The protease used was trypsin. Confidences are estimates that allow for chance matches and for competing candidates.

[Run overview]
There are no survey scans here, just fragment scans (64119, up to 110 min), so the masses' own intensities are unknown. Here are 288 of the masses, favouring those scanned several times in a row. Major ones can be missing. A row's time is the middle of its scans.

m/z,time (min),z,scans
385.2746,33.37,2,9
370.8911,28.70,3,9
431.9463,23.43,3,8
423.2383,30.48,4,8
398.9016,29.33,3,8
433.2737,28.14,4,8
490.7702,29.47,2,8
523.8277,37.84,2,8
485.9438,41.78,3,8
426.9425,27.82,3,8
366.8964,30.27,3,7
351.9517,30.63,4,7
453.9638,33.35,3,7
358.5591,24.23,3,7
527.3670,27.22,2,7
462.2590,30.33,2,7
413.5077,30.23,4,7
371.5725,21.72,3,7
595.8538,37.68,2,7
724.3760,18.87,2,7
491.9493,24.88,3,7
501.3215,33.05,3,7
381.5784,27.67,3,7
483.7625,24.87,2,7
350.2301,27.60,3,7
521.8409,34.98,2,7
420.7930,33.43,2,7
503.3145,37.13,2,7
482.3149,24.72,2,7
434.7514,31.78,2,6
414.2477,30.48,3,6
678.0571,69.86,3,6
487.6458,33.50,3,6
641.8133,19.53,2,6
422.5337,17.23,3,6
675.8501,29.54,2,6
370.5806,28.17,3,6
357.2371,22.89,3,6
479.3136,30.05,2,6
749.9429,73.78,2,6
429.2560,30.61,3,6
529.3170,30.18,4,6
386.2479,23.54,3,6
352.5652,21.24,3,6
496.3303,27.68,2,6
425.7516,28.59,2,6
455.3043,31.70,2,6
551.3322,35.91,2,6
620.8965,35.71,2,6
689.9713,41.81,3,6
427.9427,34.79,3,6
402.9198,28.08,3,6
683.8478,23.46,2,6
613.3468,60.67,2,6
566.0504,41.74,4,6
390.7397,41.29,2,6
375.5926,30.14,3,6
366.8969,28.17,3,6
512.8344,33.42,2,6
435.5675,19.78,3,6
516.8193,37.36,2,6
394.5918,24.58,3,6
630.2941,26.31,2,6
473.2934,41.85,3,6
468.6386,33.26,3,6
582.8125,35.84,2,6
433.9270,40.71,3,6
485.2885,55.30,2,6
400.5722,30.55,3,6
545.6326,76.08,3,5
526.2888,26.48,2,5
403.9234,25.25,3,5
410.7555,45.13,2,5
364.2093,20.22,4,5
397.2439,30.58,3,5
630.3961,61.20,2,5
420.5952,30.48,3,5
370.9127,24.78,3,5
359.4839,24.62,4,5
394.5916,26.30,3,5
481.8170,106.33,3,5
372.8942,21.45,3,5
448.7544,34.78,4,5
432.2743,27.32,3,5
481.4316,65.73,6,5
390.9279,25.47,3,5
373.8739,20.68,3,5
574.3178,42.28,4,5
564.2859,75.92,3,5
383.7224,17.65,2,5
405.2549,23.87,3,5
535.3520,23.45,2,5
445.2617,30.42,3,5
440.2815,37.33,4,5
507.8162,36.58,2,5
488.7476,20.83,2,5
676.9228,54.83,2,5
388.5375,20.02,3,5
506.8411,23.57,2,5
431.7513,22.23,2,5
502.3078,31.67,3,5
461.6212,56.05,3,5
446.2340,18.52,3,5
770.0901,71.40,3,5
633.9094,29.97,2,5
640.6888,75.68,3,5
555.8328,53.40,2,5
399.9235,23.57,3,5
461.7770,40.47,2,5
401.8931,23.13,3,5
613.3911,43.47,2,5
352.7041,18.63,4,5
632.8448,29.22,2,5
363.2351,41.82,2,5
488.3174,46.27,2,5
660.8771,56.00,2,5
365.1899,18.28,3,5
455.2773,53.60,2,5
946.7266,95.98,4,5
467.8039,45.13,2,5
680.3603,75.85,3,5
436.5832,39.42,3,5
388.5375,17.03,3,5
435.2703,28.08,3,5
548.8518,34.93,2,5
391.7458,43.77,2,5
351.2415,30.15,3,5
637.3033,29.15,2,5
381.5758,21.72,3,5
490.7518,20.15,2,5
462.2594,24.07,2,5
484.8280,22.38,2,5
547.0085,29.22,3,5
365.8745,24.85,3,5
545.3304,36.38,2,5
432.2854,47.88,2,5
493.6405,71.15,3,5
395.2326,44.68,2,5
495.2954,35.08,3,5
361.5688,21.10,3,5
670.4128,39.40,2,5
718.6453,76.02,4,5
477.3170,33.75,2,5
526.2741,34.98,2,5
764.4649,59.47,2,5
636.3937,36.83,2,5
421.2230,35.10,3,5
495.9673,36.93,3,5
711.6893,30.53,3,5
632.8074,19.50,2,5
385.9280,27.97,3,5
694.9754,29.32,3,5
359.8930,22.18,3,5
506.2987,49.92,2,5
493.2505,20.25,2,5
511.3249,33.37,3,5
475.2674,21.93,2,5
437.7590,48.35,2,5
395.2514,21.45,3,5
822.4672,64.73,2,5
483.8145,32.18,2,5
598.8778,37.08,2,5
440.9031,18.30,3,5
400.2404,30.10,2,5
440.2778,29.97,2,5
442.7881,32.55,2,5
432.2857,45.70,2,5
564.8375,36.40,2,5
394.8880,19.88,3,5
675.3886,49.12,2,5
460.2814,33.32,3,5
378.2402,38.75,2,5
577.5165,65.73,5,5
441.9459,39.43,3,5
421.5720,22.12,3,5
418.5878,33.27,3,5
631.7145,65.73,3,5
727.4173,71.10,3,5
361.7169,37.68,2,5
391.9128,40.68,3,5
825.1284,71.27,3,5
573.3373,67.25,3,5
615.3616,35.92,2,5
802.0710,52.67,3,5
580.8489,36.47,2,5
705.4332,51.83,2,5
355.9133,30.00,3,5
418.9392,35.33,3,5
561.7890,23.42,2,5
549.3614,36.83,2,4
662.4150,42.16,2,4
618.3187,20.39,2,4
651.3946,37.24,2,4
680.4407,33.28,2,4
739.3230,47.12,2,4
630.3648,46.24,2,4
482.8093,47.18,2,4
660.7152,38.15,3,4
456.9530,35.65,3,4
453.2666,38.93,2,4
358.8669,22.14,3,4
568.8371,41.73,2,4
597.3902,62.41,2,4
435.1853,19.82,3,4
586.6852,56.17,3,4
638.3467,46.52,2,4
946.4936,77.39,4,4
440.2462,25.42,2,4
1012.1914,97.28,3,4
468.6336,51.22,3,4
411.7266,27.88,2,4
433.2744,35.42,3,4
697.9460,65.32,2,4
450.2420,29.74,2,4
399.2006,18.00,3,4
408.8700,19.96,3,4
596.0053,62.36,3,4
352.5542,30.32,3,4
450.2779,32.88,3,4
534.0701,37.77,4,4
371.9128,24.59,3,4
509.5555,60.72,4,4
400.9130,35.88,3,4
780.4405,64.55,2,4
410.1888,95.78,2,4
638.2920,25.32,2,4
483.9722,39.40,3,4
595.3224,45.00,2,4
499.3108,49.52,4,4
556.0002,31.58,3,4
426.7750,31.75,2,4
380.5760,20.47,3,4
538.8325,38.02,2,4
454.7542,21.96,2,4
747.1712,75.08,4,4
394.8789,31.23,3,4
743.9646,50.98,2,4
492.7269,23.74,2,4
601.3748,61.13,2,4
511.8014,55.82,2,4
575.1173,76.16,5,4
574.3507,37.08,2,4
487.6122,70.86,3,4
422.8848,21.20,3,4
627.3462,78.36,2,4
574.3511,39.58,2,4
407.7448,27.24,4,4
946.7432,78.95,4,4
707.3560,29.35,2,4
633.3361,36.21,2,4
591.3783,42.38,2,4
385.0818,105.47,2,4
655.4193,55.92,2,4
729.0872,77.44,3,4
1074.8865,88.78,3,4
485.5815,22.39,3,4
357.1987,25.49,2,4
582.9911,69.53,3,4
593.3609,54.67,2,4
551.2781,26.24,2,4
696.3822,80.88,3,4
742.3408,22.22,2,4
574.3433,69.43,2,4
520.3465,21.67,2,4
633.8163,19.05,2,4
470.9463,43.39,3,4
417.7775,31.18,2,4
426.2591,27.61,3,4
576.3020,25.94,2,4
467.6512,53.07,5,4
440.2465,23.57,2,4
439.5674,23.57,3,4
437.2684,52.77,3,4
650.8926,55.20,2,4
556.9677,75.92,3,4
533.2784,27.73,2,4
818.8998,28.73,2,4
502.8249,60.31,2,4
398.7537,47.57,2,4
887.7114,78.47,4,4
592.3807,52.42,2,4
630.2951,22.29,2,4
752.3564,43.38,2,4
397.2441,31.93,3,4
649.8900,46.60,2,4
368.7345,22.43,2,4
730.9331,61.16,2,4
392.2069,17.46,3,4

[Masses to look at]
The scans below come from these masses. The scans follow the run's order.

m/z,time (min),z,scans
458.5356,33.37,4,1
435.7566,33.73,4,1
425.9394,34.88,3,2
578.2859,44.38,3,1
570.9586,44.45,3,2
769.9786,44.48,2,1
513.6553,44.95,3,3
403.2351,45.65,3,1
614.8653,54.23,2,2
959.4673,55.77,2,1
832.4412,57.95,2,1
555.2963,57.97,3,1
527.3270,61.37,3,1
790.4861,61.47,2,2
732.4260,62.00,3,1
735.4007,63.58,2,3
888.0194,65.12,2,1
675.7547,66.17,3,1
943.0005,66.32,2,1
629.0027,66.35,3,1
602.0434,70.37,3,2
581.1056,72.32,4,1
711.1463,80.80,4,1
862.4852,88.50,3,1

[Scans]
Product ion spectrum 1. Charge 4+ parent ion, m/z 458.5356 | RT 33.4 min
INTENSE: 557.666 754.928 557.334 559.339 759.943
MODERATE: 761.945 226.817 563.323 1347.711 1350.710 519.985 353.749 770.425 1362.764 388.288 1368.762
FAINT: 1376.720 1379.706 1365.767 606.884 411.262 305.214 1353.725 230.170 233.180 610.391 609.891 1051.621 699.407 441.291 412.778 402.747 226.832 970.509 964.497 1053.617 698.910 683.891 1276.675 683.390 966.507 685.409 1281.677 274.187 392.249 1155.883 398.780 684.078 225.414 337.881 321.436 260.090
Rank 1: (+304.21)-SK(+304.21)GEDK(+304.21)VR (confidence 0.90)
Fragment ions:
  274.187 y2
  353.749 y3(2+)
  411.262 y4(2+)
  392.249 b1
  412.778 b2(2+)
  441.291 b3(2+)
  563.323 b5(2+)
  519.985 b6(3+)
  402.747 y4-NH3(2+)
  305.214 intact tag

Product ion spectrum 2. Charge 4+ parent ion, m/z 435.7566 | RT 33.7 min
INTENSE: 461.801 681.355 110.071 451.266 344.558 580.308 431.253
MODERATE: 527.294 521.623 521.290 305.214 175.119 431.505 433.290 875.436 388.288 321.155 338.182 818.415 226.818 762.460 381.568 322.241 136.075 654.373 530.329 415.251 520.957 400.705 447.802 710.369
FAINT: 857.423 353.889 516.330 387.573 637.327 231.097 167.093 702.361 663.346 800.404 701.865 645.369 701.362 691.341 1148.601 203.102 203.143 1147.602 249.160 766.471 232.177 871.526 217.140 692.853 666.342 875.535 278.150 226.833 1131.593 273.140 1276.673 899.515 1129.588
Rank 1: (+304.21)-QK(+304.21)GHTELYR (confidence 0.99)
Fragment ions:
  175.119 y1
  338.182 y2
  451.266 y3
  580.308 y4
  681.355 y5
  818.415 y6
  875.436 y7
  654.373 y8(2+)
  433.290 b2(2+)
  461.801 b3(2+)
  530.329 b4(2+)
  353.889 b4(3+)
  387.573 b5(3+)
  321.155 y2-NH3
  663.346 y5-H2O
  800.404 y6-H2O
  400.705 y6-H2O(2+)
  857.423 y7-H2O
  431.253 precursor-H2O(4+)
  203.102 internal TE-CO
  231.097 internal TE
  110.071 immonium H
  136.075 immonium Y
  305.214 intact tag
  431.505 precursor-H2O(4+)+i

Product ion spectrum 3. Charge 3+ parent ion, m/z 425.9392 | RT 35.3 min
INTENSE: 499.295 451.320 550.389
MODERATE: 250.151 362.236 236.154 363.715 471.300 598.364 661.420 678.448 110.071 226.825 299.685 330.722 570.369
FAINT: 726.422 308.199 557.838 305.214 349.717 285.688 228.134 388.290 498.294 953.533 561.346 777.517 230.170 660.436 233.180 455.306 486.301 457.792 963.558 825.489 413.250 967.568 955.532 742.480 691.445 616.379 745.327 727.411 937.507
Rank 1: not identified

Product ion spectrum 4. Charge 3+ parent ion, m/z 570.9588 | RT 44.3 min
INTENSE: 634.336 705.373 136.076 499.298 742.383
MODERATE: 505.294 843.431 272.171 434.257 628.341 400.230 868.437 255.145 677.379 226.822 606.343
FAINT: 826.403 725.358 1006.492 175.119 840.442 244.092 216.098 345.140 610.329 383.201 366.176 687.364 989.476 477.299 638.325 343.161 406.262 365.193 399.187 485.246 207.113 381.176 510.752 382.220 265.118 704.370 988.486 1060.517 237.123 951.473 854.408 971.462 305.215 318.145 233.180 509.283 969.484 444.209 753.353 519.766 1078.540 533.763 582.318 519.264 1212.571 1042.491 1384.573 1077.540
Rank 1: (+304.21)-EAEAYTNEVQPR (confidence 0.99)
Fragment ions:
  175.119 y1
  272.171 y2
  400.230 y3
  499.298 y4
  628.341 y5
  742.383 y6
  843.431 y7
  1006.492 y8
  1077.540 y9
  434.257 b1
  505.294 b2
  634.336 b3
  705.373 b4
  868.437 b5
  969.484 b6
  1212.571 b8
  255.145 y2-NH3
  382.220 y3-H2O
  383.201 y3-NH3
  610.329 y5-H2O
  725.358 y6-NH3
  826.403 y7-NH3
  988.486 y8-H2O
  989.476 y8-NH3
  687.364 b4-H2O
  951.473 b6-H2O
  406.262 a1
  477.299 a2
  606.343 a3
  677.379 a4
  840.442 a5
  216.098 internal TN
  237.123 internal YT-CO
  244.092 internal NE
  265.118 internal YT
  343.161 internal NEV
  345.140 internal TNE
  444.209 internal TNEV
  136.076 immonium Y
  305.215 intact tag

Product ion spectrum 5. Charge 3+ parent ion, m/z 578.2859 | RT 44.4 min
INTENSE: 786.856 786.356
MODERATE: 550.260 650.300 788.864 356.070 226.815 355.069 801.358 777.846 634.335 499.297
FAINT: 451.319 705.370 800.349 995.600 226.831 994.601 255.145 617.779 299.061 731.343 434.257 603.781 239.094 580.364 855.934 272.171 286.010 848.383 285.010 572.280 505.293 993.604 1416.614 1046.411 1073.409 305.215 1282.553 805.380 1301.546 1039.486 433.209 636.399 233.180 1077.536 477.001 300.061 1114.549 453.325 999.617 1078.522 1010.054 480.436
Against scan 4, the neutral mass is about 21.98 Da heavier. Recurring here: that scan's b1, b2, b3, b4, y2 and y4.
Rank 1: (+304.21)-EAEAYTNEVQPR and a sodium ion in place of a proton (+21.982 Da), position not fixed by the fragments (confidence 0.90)
Fragment ions:
  272.171 y2
  499.297 y4
  433.209 y7(2+)
  550.260 y9(2+)
  650.300 y11(2+)
  434.257 b1
  505.293 b2
  634.335 b3
  705.370 b4
  255.145 y2-NH3
  848.383 y7-NH3
  1282.553 y11-NH3
  572.280 precursor-H2O(3+)
  305.215 intact tag

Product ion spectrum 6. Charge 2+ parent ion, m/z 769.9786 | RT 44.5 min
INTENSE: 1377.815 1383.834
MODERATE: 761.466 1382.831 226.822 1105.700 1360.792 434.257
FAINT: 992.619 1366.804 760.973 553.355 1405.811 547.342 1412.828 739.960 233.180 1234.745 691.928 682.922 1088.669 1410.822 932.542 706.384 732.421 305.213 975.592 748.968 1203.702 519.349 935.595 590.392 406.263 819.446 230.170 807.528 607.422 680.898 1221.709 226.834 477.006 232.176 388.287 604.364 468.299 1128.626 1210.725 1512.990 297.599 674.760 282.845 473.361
Rank 1: (+304.21)-EIGQSIK(+304.21)R (confidence 0.99)
Fragment ions:
  607.422 y2
  807.528 y4
  935.595 y5
  468.299 y5(2+)
  992.619 y6
  1105.700 y7
  553.355 y7(2+)
  434.257 b1
  547.342 b2
  604.364 b3
  732.421 b4
  819.446 b5
  932.542 b6
  682.922 b7(2+)
  590.392 y2-NH3
  975.592 y6-NH3
  1088.669 y7-NH3
  406.263 a1
  519.349 a2
  760.973 precursor-H2O(2+)
  761.466 precursor-NH3(2+)
  305.213 intact tag

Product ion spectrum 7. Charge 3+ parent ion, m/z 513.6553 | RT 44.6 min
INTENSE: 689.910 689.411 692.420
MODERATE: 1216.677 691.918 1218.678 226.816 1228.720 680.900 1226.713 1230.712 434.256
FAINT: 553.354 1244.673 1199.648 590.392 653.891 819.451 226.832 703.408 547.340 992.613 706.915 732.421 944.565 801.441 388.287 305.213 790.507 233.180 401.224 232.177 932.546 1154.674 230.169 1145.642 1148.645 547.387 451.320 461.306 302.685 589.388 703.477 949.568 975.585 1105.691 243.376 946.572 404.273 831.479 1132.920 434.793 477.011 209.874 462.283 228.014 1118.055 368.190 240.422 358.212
Same neutral mass as scan 6, in a different charge state and at about the same time. The peaks in common include that scan's b1, b2, b4, b5, b6, y6, y7 and y7(2+).
Rank 1: (+304.21)-EIGQSIK(+304.21)R (confidence 0.90)
Fragment ions:
  404.273 y4(2+)
  992.613 y6
  1105.691 y7
  553.354 y7(2+)
  434.256 b1
  547.340 b2
  732.421 b4
  819.451 b5
  932.546 b6
  590.392 y2-NH3
  703.477 y3-NH3
  790.507 y4-NH3
  975.585 y6-NH3
  801.441 b5-H2O
  305.213 intact tag

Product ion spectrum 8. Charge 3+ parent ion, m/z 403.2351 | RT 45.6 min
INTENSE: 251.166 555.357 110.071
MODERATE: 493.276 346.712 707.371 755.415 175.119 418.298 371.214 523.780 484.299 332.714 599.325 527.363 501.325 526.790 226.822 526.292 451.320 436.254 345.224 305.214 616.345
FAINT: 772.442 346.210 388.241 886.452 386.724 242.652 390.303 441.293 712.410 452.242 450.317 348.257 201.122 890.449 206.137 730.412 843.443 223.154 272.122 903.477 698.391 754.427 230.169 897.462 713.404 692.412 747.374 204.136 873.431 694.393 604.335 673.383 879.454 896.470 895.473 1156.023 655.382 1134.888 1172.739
Rank 1: (+304.21)-MGVDLGRR (confidence 0.99)
Fragment ions:
  175.119 y1
  388.241 y3
  501.325 y4
  251.166 y4(2+)
  616.345 y5
  772.442 y7
  386.724 y7(2+)
  436.254 b1
  493.276 b2
  707.371 b4
  371.214 y3-NH3
  484.299 y4-NH3
  242.652 y4-NH3(2+)
  599.325 y5-NH3
  698.391 y6-NH3
  754.427 y7-H2O
  755.415 y7-NH3
  272.122 internal GVD
  305.214 intact tag

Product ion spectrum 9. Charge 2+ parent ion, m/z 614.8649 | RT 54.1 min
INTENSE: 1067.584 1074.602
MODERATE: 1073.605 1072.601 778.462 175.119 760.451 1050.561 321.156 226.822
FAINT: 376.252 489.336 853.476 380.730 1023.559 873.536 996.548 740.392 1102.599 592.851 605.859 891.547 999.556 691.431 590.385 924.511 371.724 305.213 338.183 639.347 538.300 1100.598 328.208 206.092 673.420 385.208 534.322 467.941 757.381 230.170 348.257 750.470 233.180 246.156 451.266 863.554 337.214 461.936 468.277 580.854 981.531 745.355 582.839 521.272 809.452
Rank 1: (+304.21)-AITTSIYR (confidence 0.99)
Fragment ions:
  175.119 y1
  338.183 y2
  451.266 y3
  538.300 y4
  639.347 y5
  740.392 y6
  853.476 y7
  376.252 b1
  489.336 b2
  590.385 b3
  691.431 b4
  778.462 b5
  891.547 b6
  321.156 y2-NH3
  521.272 y4-NH3
  673.420 b4-H2O
  760.451 b5-H2O
  873.536 b6-H2O
  348.257 a1
  750.470 a5
  863.554 a6
  605.859 precursor-H2O(2+)
  305.213 intact tag

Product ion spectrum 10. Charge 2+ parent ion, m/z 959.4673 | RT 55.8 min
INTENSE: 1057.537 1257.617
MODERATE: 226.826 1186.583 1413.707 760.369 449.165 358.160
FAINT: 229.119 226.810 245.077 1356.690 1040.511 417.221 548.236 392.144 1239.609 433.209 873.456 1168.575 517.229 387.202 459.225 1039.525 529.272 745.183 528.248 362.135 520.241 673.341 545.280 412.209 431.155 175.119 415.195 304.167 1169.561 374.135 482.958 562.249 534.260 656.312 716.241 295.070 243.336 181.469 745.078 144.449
Rank 1: IDEFGVAEPSISQQGANR (confidence 0.99)
Fragment ions:
  175.119 y1
  417.221 y4
  545.280 y5
  673.341 y6
  760.369 y7
  873.456 y8
  1057.537 y10
  529.272 y10(2+)
  1186.583 y11
  1257.617 y12
  1356.690 y13
  1413.707 y14
  229.119 b2
  358.160 b3
  562.249 b5
  528.248 y5-NH3
  656.312 y6-NH3
  1039.525 y10-H2O
  1040.511 y10-NH3
  1168.575 y11-H2O
  1169.561 y11-NH3
  1239.609 y12-H2O
  245.077 internal DE
  304.167 internal FGV
  374.135 internal DEF-H2O
  392.144 internal DEF
  433.209 internal EFGV
  449.165 internal DEFG

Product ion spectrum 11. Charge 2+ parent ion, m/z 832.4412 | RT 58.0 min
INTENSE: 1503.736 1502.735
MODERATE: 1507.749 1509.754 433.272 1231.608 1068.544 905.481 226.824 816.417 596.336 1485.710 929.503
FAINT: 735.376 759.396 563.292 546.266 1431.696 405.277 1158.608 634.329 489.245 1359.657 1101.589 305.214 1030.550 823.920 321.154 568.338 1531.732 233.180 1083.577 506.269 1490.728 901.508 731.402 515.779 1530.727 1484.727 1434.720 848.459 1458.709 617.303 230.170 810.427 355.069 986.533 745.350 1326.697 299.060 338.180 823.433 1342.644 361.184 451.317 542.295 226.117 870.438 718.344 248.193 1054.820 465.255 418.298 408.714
Rank 1: (+304.21)-QYYGITAGPAYR (confidence 0.85); or (+304.21)-QYYGLTAGPAYR (confidence 0.10)
Fragment ions for the first candidate:
  338.180 y2
  506.269 y4
  563.292 y5
  634.329 y6
  735.376 y7
  848.459 y8
  905.481 y9
  1068.544 y10
  1231.608 y11
  433.272 b1
  596.336 b2
  759.396 b3
  816.417 b4
  929.503 b5
  1030.550 b6
  1101.589 b7
  1158.608 b8
  1326.697 b10
  321.154 y2-NH3
  489.245 y4-NH3
  546.266 y5-NH3
  617.303 y6-NH3
  718.344 y7-NH3
  1083.577 b7-H2O
  405.277 a1
  568.338 a2
  731.402 a3
  901.508 a5
  823.433 precursor-H2O(2+)
  823.920 precursor-NH3(2+)
  226.117 internal AGP
  305.214 intact tag

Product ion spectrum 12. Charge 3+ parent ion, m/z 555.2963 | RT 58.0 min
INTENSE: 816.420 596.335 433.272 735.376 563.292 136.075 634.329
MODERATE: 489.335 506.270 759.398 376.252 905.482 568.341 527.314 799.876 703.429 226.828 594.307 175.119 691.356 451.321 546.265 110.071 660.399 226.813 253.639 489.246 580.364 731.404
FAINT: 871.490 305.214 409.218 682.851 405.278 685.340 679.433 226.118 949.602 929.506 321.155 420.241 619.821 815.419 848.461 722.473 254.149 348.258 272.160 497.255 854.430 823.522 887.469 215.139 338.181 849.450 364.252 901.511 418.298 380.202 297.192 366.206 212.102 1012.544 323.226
Same neutral mass as scan 11, in a different charge state and at about the same time. Shared peaks include that scan's b5, y2, y4, y5, y6, y7, y8 and y9.
Rank 1: (+304.21)-QYYGITAGPAYR (confidence 0.85); or (+304.21)-QYYGLTAGPAYR (confidence 0.10)
Fragment ions for the first candidate:
  175.119 y1
  338.181 y2
  409.218 y3
  506.270 y4
  253.639 y4(2+)
  563.292 y5
  634.329 y6
  735.376 y7
  848.461 y8
  905.482 y9
  433.272 b1
  596.335 b2
  759.398 b3
  816.420 b4
  929.506 b5
  321.155 y2-NH3
  489.246 y4-NH3
  546.265 y5-NH3
  887.469 y9-H2O
  1012.544 b6-H2O
  405.278 a1
  568.341 a2
  731.404 a3
  901.511 a5
  215.139 internal IT
  226.118 internal AGP
  254.149 internal GIT-H2O
  272.160 internal GIT
  136.075 immonium Y
  305.214 intact tag

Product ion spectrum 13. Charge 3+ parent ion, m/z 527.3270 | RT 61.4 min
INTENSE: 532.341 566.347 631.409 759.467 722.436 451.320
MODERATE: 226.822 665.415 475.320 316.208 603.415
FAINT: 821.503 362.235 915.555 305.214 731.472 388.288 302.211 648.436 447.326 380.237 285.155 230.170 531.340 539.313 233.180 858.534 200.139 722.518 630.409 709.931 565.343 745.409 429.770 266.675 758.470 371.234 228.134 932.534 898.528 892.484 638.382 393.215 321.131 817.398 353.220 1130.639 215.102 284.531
Rank 1: (+304.21)-GIGVQVGVDK(+304.21) (confidence 0.85); or (+304.21)-GLGVQVGVDK(+304.21) (confidence 0.15)
Fragment ions for the first candidate:
  451.320 y1
  566.347 y2
  665.415 y3
  722.436 y4
  821.503 y5
  362.235 b1
  475.320 b2
  532.341 b3
  631.409 b4
  759.467 b5
  858.534 b6
  915.555 b7
  932.534 y6-NH3
  898.528 b7-NH3
  447.326 a2
  603.415 a4
  731.472 a5
  200.139 internal VQ-CO
  215.102 internal VD
  228.134 internal VQ
  285.155 internal GVQ
  305.214 intact tag

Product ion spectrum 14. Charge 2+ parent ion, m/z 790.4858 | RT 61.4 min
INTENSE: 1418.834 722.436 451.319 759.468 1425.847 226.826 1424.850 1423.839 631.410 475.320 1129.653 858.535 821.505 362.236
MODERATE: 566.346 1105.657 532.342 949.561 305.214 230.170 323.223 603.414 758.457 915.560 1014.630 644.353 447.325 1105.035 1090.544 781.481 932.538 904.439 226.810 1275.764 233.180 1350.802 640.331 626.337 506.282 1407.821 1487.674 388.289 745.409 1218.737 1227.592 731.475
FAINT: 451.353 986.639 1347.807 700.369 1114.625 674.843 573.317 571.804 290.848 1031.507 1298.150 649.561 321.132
Same neutral mass as scan 13, in a different charge state and at about the same time. Shared peaks include scan 13's b4, b5, b6, b7, y1, y2, y4 and y5.
Rank 1: (+304.21)-GIGVQVGVDK(+304.21) (confidence 0.85); or (+304.21)-GLGVQVGVDK(+304.21) (confidence 0.15)
Fragment ions for the first candidate:
  451.319 y1
  566.346 y2
  722.436 y4
  821.505 y5
  949.561 y6
  1105.657 y8
  1218.737 y9
  362.236 b1
  475.320 b2
  532.342 b3
  631.410 b4
  759.468 b5
  858.535 b6
  915.560 b7
  1014.630 b8
  1129.653 b9
  932.538 y6-NH3
  447.325 a2
  603.414 a4
  731.475 a5
  781.481 precursor-H2O(2+)
  305.214 intact tag

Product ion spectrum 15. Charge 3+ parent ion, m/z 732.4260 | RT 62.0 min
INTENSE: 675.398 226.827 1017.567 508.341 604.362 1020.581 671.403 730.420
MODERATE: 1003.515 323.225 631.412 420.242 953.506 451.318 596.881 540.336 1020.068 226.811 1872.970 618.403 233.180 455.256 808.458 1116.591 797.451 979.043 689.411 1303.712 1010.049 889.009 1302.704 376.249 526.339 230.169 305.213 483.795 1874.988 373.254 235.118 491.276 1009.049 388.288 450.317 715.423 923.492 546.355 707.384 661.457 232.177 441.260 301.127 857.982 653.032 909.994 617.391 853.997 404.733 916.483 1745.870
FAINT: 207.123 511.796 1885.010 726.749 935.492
Rank 1: (+304.21)-DK(+304.21)NLLSADQLQSVR (confidence 0.99)
Fragment ions:
  730.420 y6
  916.483 y8
  1003.515 y9
  1116.591 y10
  420.242 b1
  483.795 b3(2+)
  540.336 b4(2+)
  596.881 b5(2+)
  797.451 b9(2+)
  853.997 b10(2+)
  726.749 precursor-NH3(3+)
  305.213 intact tag

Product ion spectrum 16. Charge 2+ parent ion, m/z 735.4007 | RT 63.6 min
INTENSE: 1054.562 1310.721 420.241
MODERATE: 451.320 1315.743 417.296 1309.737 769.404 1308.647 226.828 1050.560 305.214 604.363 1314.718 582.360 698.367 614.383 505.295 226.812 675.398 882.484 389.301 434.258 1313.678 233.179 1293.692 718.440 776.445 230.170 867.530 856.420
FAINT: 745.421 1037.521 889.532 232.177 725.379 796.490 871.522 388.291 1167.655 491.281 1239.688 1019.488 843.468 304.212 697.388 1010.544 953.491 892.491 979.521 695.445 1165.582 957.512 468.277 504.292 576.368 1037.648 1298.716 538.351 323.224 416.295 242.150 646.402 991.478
Rank 1: unassigned
A peptide near this m/z would explain some peaks: (+304.21)-EAVATIMK(+304.21) (2+), giving y1 451.320, b2 505.295, y2 582.360, b3 604.363, b4 675.398, y3 695.445, b5 776.445, y4 796.490, y5 867.530, b6 889.532

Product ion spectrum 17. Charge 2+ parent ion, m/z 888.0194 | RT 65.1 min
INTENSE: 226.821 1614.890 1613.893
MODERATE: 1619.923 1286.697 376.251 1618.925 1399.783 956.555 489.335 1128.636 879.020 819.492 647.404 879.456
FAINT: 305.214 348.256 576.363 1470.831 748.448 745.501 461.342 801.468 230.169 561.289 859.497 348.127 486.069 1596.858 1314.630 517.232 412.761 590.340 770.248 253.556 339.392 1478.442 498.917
Rank 1: (+304.21)-AISATAPTTAGQLLR (confidence 0.99)
Fragment ions:
  859.497 y8
  956.555 y9
  1128.636 y11
  1286.697 y13
  1399.783 y14
  376.251 b1
  489.335 b2
  576.363 b3
  647.404 b4
  748.448 b5
  819.492 b6
  801.468 b6-H2O
  1470.831 b13-NH3
  348.256 a1
  461.342 a2
  879.020 precursor-H2O(2+)
  305.214 intact tag

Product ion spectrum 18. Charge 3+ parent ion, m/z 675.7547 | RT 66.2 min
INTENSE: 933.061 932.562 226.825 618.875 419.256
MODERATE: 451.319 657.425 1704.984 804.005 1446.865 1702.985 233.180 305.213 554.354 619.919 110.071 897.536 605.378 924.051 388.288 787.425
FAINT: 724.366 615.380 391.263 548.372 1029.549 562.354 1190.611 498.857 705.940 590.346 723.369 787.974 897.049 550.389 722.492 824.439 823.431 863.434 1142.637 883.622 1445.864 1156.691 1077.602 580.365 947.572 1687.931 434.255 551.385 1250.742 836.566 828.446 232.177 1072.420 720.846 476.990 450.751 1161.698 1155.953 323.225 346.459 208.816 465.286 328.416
Rank 1: (+304.21)-NPVGDLELK(+304.21)K(+304.21) (confidence 0.99)
Fragment ions:
  451.319 y1
  883.622 y2
  498.857 y3(2+)
  619.919 y5(2+)
  705.940 y7(2+)
  804.005 y9(2+)
  419.256 b1
  615.380 b3
  787.425 b5
  1029.549 b7
  1142.637 b8
  787.974 b9(2+)
  391.263 a1
  305.213 intact tag

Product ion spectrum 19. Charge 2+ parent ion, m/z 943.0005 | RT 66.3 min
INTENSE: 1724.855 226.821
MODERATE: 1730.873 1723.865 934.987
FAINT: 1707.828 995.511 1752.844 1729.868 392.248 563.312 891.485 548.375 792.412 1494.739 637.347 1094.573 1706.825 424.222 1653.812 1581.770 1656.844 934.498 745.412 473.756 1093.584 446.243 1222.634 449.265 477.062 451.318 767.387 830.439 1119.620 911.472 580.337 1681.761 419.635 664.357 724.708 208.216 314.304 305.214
Rank 1: (+304.21)-SGNTQVLNMYGGLAR (confidence 0.90)
Fragment ions:
  767.387 y7
  1093.584 y10
  392.248 b1
  449.265 b2
  563.312 b3
  664.357 b4
  792.412 b5
  891.485 b6
  934.498 precursor-NH3(2+)
  305.214 intact tag

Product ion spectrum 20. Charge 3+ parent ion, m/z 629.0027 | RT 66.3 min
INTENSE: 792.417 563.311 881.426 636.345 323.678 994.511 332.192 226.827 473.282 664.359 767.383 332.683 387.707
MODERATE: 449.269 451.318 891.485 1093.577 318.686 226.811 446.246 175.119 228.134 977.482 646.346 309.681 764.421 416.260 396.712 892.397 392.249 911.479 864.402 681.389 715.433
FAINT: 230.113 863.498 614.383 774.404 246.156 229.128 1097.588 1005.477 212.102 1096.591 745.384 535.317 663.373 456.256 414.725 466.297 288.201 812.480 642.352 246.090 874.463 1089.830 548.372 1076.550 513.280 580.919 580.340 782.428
The same neutral mass as scan 19, at another charge and at about the same time. Recurring here: that scan's b1, b2, b3, b4, b5, b6, y7 and y10.
Rank 1: (+304.21)-SGNTQVLNMYGGLAR (confidence 0.99)
Fragment ions:
  175.119 y1
  246.156 y2
  416.260 y4
  473.282 y5
  636.345 y6
  767.383 y7
  881.426 y8
  994.511 y9
  1093.577 y10
  392.249 b1
  449.269 b2
  563.311 b3
  664.359 b4
  792.417 b5
  891.485 b6
  229.128 y2-NH3
  456.256 y5-NH3
  864.402 y8-NH3
  977.482 y9-NH3
  1076.550 y10-NH3
  646.346 b4-H2O
  774.404 b5-H2O
  874.463 b6-NH3
  535.317 a3
  764.421 a5
  212.102 internal TQ-H2O
  228.134 internal QV
  230.113 internal TQ
  246.090 internal NM

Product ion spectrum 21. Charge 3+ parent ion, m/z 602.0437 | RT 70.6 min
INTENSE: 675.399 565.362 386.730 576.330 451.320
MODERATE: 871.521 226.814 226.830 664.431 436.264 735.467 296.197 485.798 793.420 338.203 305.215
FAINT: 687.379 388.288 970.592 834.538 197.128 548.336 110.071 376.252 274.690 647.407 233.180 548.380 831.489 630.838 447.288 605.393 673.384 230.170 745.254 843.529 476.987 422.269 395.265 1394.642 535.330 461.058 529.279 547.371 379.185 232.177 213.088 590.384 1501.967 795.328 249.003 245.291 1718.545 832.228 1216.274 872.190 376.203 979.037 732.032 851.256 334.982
Rank 1: (+304.21)-AAQ(+0.98)VPVVVAVNK(+304.21) (confidence 0.99)
Fragment ions:
  451.320 y1
  565.362 y2
  664.431 y3
  735.467 y4
  834.538 y5
  376.252 b1
  447.288 b2
  576.330 b3
  675.399 b4
  871.521 b6
  970.592 b7
  647.407 y3-NH3
  548.336 a3
  843.529 a6
  197.128 internal VP
  296.197 internal VPV
  395.265 internal VPVV
  305.215 intact tag

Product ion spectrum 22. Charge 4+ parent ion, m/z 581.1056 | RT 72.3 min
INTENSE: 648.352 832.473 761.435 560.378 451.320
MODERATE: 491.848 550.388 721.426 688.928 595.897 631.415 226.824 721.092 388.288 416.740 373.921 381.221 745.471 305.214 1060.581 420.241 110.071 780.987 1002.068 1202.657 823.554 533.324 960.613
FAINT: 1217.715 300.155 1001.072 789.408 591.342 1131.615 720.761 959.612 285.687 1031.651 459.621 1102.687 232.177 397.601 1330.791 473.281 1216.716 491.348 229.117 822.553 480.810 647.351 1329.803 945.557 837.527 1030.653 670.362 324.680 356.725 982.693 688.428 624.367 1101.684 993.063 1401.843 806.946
Rank 1: (+304.21)-DIDLALDAAHK(+304.21)VK(+304.21) (confidence 0.99)
Fragment ions:
  451.320 y1
  550.388 y2
  982.693 y3
  491.848 y3(2+)
  560.378 y4(2+)
  373.921 y4(3+)
  595.897 y5(2+)
  397.601 y5(3+)
  631.415 y6(2+)
  688.928 y7(2+)
  459.621 y7(3+)
  745.471 y8(2+)
  780.987 y9(2+)
  837.527 y10(2+)
  420.241 b1
  533.324 b2
  648.352 b3
  761.435 b4
  832.473 b5
  945.557 b6
  1060.581 b7
  1131.615 b8
  1202.657 b9
  670.362 b10(2+)
  591.342 b11(3+)
  624.367 b12(3+)
  229.117 internal ID
  300.155 internal DLA
  110.071 immonium H
  305.214 intact tag

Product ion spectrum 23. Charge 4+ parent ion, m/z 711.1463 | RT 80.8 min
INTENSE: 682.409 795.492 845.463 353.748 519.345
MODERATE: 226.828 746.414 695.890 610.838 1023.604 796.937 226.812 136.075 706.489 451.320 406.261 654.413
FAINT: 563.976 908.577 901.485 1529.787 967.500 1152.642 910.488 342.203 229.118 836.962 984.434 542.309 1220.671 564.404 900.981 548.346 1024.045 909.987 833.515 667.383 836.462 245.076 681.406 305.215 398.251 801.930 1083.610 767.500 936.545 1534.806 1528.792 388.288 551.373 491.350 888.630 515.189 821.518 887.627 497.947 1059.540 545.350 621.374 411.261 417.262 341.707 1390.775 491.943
Rank 1: (+304.21)-TLYILDEPTTGLHFDDVRK(+304.21) (confidence 0.99)
Fragment ions:
  451.320 y1
  706.489 y3
  353.748 y3(2+)
  821.518 y4
  411.261 y4(2+)
  936.545 y5
  1083.610 y6
  542.309 y6(2+)
  1220.671 y7
  610.838 y7(2+)
  667.383 y8(2+)
  1390.775 y9
  695.890 y9(2+)
  746.414 y10(2+)
  497.947 y10(3+)
  796.937 y11(2+)
  845.463 y12(2+)
  563.976 y12(3+)
  909.987 y13(2+)
  967.500 y14(2+)
  1024.045 y15(2+)
  406.261 b1
  519.345 b2
  682.409 b3
  795.492 b4
  908.577 b5
  1023.604 b6
  1152.642 b7
  836.462 y12-H2O(2+)
  900.981 y13-H2O(2+)
  1059.540 b16-H2O(2+)
  491.350 a2
  654.413 a3
  767.500 a4
  229.118 internal LD
  245.076 internal DE
  342.203 internal ILD
  515.189 internal HFDD
  136.075 immonium Y
  305.215 intact tag
  836.962 y12-H2O(2+)+i
  901.485 y13-H2O(2+)+i
  910.488 y13(2+)+i

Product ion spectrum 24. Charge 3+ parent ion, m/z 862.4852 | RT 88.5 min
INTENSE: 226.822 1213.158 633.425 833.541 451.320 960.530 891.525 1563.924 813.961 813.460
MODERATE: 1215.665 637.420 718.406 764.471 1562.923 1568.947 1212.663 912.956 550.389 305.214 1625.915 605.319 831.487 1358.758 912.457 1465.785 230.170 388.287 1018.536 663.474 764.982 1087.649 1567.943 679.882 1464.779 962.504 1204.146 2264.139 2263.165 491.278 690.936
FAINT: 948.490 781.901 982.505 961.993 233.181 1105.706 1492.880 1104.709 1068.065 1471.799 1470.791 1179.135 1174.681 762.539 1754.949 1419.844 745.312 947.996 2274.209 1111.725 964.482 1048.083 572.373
Rank 1: unidentified

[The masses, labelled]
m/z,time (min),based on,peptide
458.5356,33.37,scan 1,(+304.21)-SK(+304.21)GEDK(+304.21)VR
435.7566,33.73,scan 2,(+304.21)-QK(+304.21)GHTELYR
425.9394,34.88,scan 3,unlabelled
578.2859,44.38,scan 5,(+304.21)-EAEAYTNEVQPR with a sodium ion in place of a proton (+21.982 Da) (unlocalised)
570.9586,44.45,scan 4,(+304.21)-EAEAYTNEVQPR
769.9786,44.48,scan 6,(+304.21)-EIGQSIK(+304.21)R
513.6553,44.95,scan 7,(+304.21)-EIGQSIK(+304.21)R
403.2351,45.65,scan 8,(+304.21)-MGVDLGRR
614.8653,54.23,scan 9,(+304.21)-AITTSIYR
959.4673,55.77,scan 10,IDEFGVAEPSISQQGANR
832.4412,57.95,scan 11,(+304.21)-QYYGITAGPAYR
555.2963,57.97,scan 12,(+304.21)-QYYGITAGPAYR
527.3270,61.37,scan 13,(+304.21)-GIGVQVGVDK(+304.21)
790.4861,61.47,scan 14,(+304.21)-GIGVQVGVDK(+304.21)
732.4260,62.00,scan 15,(+304.21)-DK(+304.21)NLLSADQLQSVR
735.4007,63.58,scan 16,unlabelled
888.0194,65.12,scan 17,(+304.21)-AISATAPTTAGQLLR
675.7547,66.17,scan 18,(+304.21)-NPVGDLELK(+304.21)K(+304.21)
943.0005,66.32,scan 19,(+304.21)-SGNTQVLNMYGGLAR
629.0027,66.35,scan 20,(+304.21)-SGNTQVLNMYGGLAR
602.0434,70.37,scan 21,(+304.21)-AAQ(+0.98)VPVVVAVNK(+304.21)
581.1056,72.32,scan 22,(+304.21)-DIDLALDAAHK(+304.21)VK(+304.21)
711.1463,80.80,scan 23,(+304.21)-TLYILDEPTTGLHFDDVRK(+304.21)
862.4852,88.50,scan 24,unlabelled